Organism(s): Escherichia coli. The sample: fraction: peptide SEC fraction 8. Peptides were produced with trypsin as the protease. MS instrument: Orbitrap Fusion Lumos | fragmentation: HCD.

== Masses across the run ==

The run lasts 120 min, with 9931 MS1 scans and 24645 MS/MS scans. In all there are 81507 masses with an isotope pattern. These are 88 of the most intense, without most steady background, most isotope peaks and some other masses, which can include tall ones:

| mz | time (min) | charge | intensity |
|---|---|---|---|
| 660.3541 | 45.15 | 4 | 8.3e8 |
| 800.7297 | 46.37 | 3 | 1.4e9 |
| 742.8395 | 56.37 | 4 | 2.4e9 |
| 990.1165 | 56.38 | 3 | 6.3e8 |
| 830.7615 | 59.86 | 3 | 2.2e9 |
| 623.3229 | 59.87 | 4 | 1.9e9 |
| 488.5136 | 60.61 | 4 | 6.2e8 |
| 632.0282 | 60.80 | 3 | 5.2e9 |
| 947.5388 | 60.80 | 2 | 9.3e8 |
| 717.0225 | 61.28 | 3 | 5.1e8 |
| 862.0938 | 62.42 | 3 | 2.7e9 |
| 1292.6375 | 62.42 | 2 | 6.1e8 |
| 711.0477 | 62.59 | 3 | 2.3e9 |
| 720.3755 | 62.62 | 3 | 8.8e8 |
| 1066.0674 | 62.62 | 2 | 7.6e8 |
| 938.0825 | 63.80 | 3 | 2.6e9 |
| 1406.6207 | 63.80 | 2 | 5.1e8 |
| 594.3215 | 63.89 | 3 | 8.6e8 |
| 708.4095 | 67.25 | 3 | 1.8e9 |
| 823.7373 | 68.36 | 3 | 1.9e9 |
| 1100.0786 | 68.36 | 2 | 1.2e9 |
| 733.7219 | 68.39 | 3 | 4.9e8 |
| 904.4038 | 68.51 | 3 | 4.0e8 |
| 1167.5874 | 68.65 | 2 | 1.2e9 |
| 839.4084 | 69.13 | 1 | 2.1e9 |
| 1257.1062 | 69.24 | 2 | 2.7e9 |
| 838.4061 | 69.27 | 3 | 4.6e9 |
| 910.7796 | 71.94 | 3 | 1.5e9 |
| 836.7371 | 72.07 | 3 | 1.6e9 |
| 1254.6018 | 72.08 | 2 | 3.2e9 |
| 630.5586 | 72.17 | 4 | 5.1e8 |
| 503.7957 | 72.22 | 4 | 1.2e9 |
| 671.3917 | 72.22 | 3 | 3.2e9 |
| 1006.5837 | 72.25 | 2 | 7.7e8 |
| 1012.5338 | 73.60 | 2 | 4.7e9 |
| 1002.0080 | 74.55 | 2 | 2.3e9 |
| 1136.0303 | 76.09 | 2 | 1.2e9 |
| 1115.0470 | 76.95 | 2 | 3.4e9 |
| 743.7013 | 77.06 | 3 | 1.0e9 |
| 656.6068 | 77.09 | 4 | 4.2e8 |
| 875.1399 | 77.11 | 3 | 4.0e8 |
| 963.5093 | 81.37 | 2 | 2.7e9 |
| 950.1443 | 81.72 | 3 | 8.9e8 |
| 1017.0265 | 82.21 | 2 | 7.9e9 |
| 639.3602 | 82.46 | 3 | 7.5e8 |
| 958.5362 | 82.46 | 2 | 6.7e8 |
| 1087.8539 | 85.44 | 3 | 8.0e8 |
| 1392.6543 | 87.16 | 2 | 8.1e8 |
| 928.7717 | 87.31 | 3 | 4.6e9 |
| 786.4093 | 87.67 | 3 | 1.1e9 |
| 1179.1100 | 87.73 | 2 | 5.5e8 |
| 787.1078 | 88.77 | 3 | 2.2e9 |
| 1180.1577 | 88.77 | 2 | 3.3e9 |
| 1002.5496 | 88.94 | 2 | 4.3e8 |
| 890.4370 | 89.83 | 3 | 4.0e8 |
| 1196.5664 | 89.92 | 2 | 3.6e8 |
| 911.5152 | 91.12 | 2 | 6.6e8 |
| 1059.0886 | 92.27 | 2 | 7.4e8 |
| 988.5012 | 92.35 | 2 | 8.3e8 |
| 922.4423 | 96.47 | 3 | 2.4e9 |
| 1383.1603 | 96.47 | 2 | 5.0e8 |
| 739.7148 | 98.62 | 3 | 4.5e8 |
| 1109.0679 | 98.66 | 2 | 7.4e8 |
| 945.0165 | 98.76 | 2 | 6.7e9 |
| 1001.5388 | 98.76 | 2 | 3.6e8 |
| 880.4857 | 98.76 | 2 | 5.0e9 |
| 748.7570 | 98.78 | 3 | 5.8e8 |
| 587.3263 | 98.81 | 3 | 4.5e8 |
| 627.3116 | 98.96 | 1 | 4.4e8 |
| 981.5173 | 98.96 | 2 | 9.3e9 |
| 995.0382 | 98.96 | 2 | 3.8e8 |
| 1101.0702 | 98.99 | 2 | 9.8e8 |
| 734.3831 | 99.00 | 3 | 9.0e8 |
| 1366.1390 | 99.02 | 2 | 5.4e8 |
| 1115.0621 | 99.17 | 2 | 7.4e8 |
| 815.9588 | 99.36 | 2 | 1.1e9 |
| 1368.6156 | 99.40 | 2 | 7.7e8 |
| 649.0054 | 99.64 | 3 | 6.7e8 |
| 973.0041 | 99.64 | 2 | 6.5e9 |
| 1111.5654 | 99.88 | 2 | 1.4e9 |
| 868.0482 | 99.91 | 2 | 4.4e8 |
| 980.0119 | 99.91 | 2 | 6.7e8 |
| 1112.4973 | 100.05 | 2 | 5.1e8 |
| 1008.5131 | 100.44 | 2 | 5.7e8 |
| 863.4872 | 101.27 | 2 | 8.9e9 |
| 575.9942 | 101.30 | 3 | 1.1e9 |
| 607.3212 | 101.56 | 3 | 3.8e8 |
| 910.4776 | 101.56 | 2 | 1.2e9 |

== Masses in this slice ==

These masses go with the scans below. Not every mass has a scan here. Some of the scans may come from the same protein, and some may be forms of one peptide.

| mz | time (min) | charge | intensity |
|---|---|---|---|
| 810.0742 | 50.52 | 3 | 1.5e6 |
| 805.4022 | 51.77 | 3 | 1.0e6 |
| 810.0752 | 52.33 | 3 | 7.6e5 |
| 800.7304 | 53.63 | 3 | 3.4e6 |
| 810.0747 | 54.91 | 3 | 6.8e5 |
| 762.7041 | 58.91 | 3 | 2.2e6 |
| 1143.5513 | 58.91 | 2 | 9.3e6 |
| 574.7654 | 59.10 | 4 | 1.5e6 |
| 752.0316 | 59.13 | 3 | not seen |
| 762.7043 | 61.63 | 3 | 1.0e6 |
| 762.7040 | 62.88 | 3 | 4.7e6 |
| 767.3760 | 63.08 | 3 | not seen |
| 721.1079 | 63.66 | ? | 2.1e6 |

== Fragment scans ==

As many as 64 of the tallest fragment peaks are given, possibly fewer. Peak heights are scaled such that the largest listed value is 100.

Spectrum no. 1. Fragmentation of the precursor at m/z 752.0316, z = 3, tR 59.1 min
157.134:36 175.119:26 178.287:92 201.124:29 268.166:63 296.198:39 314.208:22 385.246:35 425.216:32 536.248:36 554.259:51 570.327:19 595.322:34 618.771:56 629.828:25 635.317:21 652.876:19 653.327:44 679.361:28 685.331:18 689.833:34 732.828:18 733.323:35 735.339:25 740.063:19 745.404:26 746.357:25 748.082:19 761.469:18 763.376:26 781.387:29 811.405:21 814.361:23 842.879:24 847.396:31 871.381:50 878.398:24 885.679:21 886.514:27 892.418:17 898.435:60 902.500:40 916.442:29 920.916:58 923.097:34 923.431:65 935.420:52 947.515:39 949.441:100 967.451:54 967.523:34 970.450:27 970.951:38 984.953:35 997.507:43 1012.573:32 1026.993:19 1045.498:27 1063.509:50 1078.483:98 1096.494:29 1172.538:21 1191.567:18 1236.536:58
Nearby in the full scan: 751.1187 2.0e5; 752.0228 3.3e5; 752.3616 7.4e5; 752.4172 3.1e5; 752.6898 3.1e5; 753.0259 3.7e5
Best hit: no peptide assigned

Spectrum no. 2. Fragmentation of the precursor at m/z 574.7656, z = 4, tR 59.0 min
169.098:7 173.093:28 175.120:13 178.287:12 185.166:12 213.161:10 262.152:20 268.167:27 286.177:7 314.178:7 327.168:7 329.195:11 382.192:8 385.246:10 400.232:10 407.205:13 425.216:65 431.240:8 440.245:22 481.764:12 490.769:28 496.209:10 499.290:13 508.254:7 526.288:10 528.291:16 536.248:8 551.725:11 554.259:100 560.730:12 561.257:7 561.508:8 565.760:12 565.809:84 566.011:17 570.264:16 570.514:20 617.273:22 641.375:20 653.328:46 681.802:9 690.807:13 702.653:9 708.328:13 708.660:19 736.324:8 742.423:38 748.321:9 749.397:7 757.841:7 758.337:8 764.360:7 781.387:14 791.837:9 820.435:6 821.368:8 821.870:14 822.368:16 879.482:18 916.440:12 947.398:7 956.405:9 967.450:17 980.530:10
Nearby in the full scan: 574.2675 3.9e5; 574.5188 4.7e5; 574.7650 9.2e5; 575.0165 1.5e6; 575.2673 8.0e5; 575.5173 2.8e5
Best hit: ATIVNAGSSDFLEGEQVEYSR + an aluminium ion in place of three protons (+23.958 Da) (site open) (0.90)
Marked peaks:
554.26	y(4)
425.22	y(3)
653.33	y(5)
173.09	b(2)
268.17	b(3)-H2O
617.27	y(10) 2+
262.15	y(2)
570.51	prec-NH3 4+
570.26	prec-H2O 4+
781.39	y(6)
690.81	y(11) 2+
407.21	y(3)-H2O
175.12	y(1)
499.29	b(5)
560.73	y(9) 2+
185.17	internal IV-CO
916.44	b(10)
551.73	y(9)-H2O 2+
213.16	internal IV
385.25	b(4)
496.21	y(8) 2+
681.80	y(11)-H2O 2+
748.32	y(12) 2+
956.41	y(17) 2+
791.84	y(13) 2+
382.19	y(6)-H2O 2+
536.25	y(4)-H2O
764.36	y(6)-NH3
327.17	y(5) 2+
947.40	y(17)-H2O 2+
286.18	b(3)

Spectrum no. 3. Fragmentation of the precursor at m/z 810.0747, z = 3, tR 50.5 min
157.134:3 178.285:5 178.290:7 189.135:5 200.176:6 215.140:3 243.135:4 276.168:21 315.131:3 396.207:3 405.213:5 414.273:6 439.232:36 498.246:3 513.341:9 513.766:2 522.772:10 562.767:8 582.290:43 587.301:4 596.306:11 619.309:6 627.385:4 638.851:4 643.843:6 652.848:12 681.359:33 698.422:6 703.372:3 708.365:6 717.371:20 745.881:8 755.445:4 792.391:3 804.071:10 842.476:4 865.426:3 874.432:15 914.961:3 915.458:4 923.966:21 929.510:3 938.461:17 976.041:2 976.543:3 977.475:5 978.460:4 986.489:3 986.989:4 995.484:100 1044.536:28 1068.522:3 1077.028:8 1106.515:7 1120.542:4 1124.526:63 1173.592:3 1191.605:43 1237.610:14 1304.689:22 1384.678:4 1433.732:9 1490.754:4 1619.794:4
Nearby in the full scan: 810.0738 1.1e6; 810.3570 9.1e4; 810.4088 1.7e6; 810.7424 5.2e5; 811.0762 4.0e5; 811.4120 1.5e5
Best hit: KATIVNAGSSDFLEGEQVE(+14.02)YSR(+14.02) (0.90)
Marked peaks:
995.48	y(8)
1124.53	y(9)
582.29	y(4)
1191.61	b(12)
439.23	y(3)
681.36	y(5)
1044.54	b(11)
1304.69	b(13)
276.17	y(2)
923.97	b(18) 2+
717.37	b(14) 2+
938.46	y(7)
874.43	b(17) 2+
1237.61	y(10)
652.85	b(13) 2+
596.31	b(12) 2+
804.07	prec-H2O 3+
522.77	b(11) 2+
1433.73	b(14)
513.34	b(5)
562.77	y(9) 2+
1077.03	b(20) 2+
745.88	b(15) 2+
1106.52	y(9)-H2O
698.42	b(7)
414.27	b(4)
708.37	b(14)-H2O 2+
619.31	y(10) 2+
643.84	b(13)-H2O 2+
189.14	y(1)
977.48	y(8)-H2O
405.21	y(6) 2+
986.99	b(19)-NH3 2+
842.48	b(9)
915.46	b(18)-NH3 2+
243.14	internal LE
978.46	y(8)-NH3
1384.68	y(11)
627.39	b(6)
1120.54	b(21) 2+
1619.79	b(16)
1490.75	b(15)
755.45	b(8)
587.30	b(12)-H2O 2+
498.25	y(8) 2+
396.21	y(6)-H2O 2+
929.51	b(10)
986.49	b(19)-H2O 2+
914.96	b(18)-H2O 2+
315.13	internal GEQ
1068.52	b(20)-NH3 2+
792.39	y(6)-NH3
1173.59	b(12)-H2O
215.14	internal TI
865.43	b(17)-H2O 2+
513.77	b(11)-H2O 2+

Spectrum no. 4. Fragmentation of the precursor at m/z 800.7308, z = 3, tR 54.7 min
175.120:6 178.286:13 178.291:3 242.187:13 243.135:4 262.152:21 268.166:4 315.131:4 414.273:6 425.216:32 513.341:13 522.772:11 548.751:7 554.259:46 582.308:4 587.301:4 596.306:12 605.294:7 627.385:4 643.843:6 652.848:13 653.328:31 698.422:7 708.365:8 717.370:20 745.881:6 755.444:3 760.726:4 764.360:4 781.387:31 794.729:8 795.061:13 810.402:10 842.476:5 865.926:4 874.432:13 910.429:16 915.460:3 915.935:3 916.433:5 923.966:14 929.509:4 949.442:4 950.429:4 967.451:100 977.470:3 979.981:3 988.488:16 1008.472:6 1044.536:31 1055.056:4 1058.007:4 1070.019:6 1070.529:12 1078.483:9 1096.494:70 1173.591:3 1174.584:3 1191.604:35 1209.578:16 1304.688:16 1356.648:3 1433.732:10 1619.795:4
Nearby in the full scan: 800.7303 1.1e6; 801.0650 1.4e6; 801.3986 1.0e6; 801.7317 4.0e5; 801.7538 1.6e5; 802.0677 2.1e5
Compared with scan 3, the neutral mass is about 28.03 Da lighter. The peaks in common include scan 3's b(13), b(13) 2+, b(14), b(14) 2+, b(15) 2+, b(16), b(17) 2+ and b(18) 2+. Shifted by that mass: scan 3's y(4) to 554.26, y(5) to 653.33, y(7) to 910.43, y(8) to 967.45, y(9) to 1096.49.
Best hit: KATIVNAGSSDFLEGEQVEYSR (0.99)
Marked peaks:
967.45	y(8)
1096.49	y(9)
554.26	y(4)
1191.60	b(12)
425.22	y(3)
1044.54	b(11)
781.39	y(6)
653.33	y(5)
262.15	y(2)
717.37	b(14) 2+
1304.69	b(13)
988.49	b(19) 2+
910.43	y(7)
1209.58	y(10)
923.97	b(18) 2+
795.06	prec-NH3 3+
513.34	b(5)
652.85	b(13) 2+
874.43	b(17) 2+
1070.53	b(20) 2+ 13C
596.31	b(12) 2+
522.77	b(11) 2+
810.40	b(16) 2+
1433.73	b(14)
1078.48	y(9)-H2O
794.73	prec-H2O 3+
708.37	b(14)-H2O 2+
698.42	b(7)
548.75	y(9) 2+
605.29	y(10) 2+
643.84	b(13)-H2O 2+
1070.02	b(20) 2+
414.27	b(4)
175.12	y(1)
745.88	b(15) 2+
842.48	b(9)
1619.80	b(16)
949.44	y(8)-H2O
315.13	internal GEQ
950.43	y(8)-NH3
764.36	y(6)-NH3
587.30	b(12)-H2O 2+
243.14	internal LE
627.39	b(6)
929.51	b(10)
865.93	b(17)-NH3 2+
755.44	b(8)
979.98	b(19)-NH3 2+
1174.58	b(12)-NH3
1173.59	b(12)-H2O
915.46	b(18)-NH3 2+
1356.65	y(11)

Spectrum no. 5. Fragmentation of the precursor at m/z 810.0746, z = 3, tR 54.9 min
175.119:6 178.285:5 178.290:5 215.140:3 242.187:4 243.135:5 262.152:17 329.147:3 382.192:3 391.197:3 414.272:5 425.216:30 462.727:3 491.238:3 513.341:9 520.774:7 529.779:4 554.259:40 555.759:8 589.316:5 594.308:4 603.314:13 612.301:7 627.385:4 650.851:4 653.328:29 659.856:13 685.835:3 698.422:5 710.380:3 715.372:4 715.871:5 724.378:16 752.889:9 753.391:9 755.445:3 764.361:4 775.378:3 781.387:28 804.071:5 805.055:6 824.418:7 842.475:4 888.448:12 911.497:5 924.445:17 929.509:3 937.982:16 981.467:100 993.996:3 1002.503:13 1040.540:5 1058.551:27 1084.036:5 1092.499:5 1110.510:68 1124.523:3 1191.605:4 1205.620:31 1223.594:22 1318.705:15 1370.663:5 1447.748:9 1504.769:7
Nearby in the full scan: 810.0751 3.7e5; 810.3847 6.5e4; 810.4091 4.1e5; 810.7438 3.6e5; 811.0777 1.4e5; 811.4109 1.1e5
Best hit: unidentified

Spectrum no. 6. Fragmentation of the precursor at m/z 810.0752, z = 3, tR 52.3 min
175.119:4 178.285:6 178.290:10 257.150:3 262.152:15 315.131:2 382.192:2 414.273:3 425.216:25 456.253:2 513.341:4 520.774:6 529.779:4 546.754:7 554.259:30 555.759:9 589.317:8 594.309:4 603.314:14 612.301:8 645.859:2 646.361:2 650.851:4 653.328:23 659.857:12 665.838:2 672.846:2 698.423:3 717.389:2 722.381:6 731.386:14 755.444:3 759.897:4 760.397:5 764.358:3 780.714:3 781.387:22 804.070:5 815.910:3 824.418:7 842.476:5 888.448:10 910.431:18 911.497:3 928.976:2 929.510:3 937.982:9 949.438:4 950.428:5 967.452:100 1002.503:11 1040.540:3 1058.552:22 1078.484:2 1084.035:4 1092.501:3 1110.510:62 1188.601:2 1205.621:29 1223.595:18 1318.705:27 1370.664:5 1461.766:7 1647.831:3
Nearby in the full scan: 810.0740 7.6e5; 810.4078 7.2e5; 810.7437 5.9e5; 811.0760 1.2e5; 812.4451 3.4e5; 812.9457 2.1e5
Best hit: no peptide assigned

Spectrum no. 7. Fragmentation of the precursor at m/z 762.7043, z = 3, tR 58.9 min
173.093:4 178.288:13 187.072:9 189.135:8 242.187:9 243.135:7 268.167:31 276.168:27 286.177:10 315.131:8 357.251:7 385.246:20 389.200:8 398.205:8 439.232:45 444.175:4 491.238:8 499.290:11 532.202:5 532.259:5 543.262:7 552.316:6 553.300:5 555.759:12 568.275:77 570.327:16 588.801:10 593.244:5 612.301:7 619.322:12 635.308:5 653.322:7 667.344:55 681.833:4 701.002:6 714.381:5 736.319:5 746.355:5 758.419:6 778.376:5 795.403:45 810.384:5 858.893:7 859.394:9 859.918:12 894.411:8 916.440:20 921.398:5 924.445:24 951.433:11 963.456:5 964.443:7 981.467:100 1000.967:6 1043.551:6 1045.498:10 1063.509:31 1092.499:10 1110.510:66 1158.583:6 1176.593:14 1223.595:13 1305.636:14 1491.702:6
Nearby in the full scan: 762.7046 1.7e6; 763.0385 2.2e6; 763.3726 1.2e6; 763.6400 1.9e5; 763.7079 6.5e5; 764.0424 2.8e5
Compared with scan 3, the neutral mass is about 142.11 Da lighter. Recurring here: scan 3's y(1), y(2) and y(3).
Best hit: ATIVNAGSSDFLEGEQVEYSR(+14.02) (0.90)
Marked peaks:
981.47	y(8)
568.28	y(4)
1110.51	y(9)
667.34	y(5)
795.40	y(6)
439.23	y(3)
1063.51	b(11)
268.17	b(3)-H2O
276.17	y(2)
924.45	y(7)
916.44	b(10)
385.25	b(4)
570.33	b(6)
1176.59	b(12)
1305.64	b(13)
1223.60	y(10)
555.76	y(9) 2+
499.29	b(5)
951.43	y(17) 2+
1092.50	y(9)-H2O
286.18	b(3)
1045.50	b(11)-H2O
859.39	y(15) 2+ 13C
187.07	internal EG
315.13	internal GEQ
389.20	y(6)-H2O 2+
398.21	y(6) 2+
491.24	y(8) 2+
189.14	y(1)
894.41	y(16) 2+
964.44	y(8)-NH3
612.30	y(10) 2+
357.25	a(4)
858.89	y(15) 2+
243.14	internal LE
1491.70	b(15)
1000.97	y(18) 2+
552.32	b(6)-H2O
1158.58	b(12)-H2O
778.38	y(6)-NH3
963.46	y(8)-H2O
553.30	b(6)-NH3
714.38	b(8)
173.09	b(2)
444.18	internal EGEQ

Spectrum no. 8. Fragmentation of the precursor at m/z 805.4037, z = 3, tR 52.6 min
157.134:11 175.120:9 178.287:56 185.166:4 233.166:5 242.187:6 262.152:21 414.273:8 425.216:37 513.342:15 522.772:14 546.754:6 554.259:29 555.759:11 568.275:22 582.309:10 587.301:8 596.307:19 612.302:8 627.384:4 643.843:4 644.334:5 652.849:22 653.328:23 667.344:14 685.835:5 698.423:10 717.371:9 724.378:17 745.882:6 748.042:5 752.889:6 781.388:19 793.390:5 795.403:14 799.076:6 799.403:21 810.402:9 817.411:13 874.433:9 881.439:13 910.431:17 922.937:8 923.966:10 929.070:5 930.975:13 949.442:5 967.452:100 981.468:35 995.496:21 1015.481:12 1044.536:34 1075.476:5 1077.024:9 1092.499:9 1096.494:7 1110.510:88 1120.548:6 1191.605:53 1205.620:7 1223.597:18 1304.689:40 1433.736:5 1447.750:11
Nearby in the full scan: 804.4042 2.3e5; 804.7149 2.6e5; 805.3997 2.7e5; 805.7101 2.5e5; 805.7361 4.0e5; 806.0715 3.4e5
Against scan 3, this peptide measures about 14.01 Da lighter. Recurring here: that scan's b(11), b(11) 2+, b(12), b(12) 2+, b(13), b(13) 2+, b(20) 2+ and b(21) 2+. Shifted by that mass, divided by the ion's charge: that scan's y(1) to 175.12, y(2) to 262.15, y(3) to 425.22, y(9) to 1110.51, y(9) 2+ to 555.76.
Best hit: KATIVNAGSSDFLE(+14.02)GEQVEYSR (0.90)
Marked peaks:
967.45	y(8)
1110.51	y(9)
1191.61	b(12)
1304.69	b(13)
425.22	y(3)
1044.54	b(11)
554.26	y(4)
653.33	y(5)
652.85	b(13) 2+
262.15	y(2)
799.40	prec-H2O 3+
995.50	b(19) 2+
596.31	b(12) 2+
781.39	y(6)
1223.60	y(10)
910.43	y(7)
724.38	b(14) 2+
513.34	b(5)
522.77	b(11) 2+
881.44	b(17) 2+
930.98	b(18) 2+
817.41	b(16) 2+
555.76	y(9) 2+
1447.75	b(14)
698.42	b(7)
175.12	y(1)
1077.02	b(20) 2+
1092.50	y(9)-H2O
612.30	y(10) 2+
414.27	b(4)
587.30	b(12)-H2O 2+
752.89	b(15) 2+
546.75	y(9)-H2O 2+
1120.55	b(21) 2+
949.44	y(8)-H2O
685.84	y(11) 2+
644.33	b(13)-NH3 2+
643.84	b(13)-H2O 2+
627.38	b(6)

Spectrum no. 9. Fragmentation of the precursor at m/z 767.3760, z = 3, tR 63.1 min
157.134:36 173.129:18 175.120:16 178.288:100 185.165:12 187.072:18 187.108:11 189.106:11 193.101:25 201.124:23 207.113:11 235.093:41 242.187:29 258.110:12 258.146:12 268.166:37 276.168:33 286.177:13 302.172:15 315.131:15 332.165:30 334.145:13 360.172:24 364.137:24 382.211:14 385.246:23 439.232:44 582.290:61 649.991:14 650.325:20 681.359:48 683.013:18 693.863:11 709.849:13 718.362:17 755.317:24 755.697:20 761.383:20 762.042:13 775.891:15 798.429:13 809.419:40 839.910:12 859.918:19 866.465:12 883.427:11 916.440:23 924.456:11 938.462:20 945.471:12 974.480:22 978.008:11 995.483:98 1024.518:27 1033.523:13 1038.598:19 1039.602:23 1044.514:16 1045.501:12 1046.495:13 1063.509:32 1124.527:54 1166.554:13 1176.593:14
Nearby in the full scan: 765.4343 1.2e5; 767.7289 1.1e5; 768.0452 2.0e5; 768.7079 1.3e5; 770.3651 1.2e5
Relative to scan 7, the neutral mass is about 14.02 Da heavier. The peaks in common include that scan's b(3), b(4), b(10), b(11), b(12), y(2) and y(3). Moved by the same mass: scan 7's y(4) to 582.29, y(5) to 681.36, y(6) to 809.42, y(7) to 938.46, y(8) to 995.48.
Best hit: ATIVNAGSSDFLEGEQVE(+14.02)YSR(+14.02) (0.90)
Marked peaks:
995.48	y(8)
582.29	y(4)
1124.53	y(9)
681.36	y(5)
439.23	y(3)
809.42	y(6)
268.17	b(3)-H2O
276.17	y(2)
1063.51	b(11)
385.25	b(4)
916.44	b(10)
938.46	y(7)
315.13	internal GEQ
1176.59	b(12)
286.18	b(3)
1045.50	b(11)-H2O

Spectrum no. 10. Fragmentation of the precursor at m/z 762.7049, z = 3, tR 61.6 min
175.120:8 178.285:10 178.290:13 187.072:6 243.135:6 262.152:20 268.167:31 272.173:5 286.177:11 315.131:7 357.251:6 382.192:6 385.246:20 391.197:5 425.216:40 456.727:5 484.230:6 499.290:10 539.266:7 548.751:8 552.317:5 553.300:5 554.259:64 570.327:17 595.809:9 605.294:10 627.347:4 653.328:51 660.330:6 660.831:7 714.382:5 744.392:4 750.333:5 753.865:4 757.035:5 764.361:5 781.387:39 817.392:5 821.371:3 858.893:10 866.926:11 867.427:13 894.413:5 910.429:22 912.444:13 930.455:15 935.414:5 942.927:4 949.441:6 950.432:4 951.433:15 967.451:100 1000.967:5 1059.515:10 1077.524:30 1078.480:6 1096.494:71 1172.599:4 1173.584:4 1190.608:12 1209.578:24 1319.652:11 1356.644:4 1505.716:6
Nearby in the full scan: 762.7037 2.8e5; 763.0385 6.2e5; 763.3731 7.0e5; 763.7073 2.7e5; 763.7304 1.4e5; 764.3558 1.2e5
Best hit: unidentified

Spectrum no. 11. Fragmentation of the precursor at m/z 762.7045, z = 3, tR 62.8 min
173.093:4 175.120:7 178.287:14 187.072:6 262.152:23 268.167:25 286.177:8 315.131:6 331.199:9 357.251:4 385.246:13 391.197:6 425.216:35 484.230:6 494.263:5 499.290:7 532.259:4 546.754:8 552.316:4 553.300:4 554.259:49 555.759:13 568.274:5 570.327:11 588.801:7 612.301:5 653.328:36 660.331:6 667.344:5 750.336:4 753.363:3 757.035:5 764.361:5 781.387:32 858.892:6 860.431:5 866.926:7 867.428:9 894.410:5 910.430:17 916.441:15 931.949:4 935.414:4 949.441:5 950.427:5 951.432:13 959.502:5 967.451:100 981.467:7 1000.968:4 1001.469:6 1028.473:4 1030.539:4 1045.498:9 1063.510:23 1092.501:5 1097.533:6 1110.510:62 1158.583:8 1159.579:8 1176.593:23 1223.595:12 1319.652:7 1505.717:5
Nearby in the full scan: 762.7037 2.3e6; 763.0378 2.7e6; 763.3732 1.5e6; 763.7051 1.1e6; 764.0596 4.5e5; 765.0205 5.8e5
Same precursor as scan 7, but 4 min later. A modification may sit on another residue here, which would move the fragments between the two sites. The peaks in common include that scan's y(9), y(9) 2+, y(10), y(10) 2+, y(15) 2+, y(16) 2+, y(17) 2+ and y(18) 2+.
Best hit: ATIVNAGSSDFLE(+14.02)GEQVEYSR (0.90)
Marked peaks:
967.45	y(8)
1110.51	y(9)
554.26	y(4)
653.33	y(5)
425.22	y(3)
781.39	y(6)
268.17	b(3)-H2O
1063.51	b(11)
262.15	y(2)
1176.59	b(12)
910.43	y(7)
916.44	b(10)
385.25	b(4)
555.76	y(9) 2+
951.43	y(17) 2+
1223.60	y(10)
570.33	b(6)
1045.50	b(11)-H2O
546.75	y(9)-H2O 2+
286.18	b(3)
1159.58	b(12)-H2O 13C
1158.58	b(12)-H2O
1319.65	b(13)
175.12	y(1)
499.29	b(5)
484.23	y(8) 2+
187.07	internal GE
391.20	y(6) 2+
1001.47	y(18) 2+ 13C
858.89	y(15) 2+
315.13	internal GEQ
949.44	y(8)-H2O
612.30	y(10) 2+
950.43	y(8)-NH3
1505.72	b(15)
757.04	prec-NH3 3+
894.41	y(16) 2+
1092.50	y(9)-H2O
764.36	y(6)-NH3
552.32	b(6)-H2O
553.30	b(6)-NH3
357.25	a(4)
1000.97	y(18) 2+
173.09	b(2)

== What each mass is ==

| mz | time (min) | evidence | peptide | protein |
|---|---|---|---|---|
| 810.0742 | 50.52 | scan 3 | KATIVNAGSSDFLEGEQVE(+14.02)YSR(+14.02) | rpoC |
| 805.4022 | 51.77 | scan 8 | KATIVNAGSSDFLE(+14.02)GEQVEYSR | rpoC |
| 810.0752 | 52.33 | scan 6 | unlabelled | - |
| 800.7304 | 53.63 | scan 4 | KATIVNAGSSDFLEGEQVEYSR | rpoC |
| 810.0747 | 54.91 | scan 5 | unlabelled | - |
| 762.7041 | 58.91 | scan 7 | ATIVNAGSSDFLEGEQVEYSR(+14.02) | rpoC |
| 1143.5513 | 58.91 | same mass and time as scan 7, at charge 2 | ATIVNAGSSDFLEGEQVEYSR(+14.02) | rpoC |
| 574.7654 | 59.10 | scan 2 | ATIVNAGSSDFLEGEQVEYSR + an aluminium ion in place of three protons (+23.958 Da) (site open) | rpoC |
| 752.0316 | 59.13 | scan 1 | unlabelled | - |
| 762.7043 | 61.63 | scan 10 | unlabelled | - |
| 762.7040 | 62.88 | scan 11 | ATIVNAGSSDFLE(+14.02)GEQVEYSR | rpoC |
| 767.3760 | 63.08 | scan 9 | ATIVNAGSSDFLEGEQVE(+14.02)YSR(+14.02) | rpoC |
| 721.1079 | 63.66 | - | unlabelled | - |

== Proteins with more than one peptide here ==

- Scans 2, 3, 4, 7, 8, 9 and 11: 2 peptides of DNA-directed RNA polymerase subunit beta' (rpoC, P0A8T8). These scans cover residues 1263-1284 of its 1407 residues.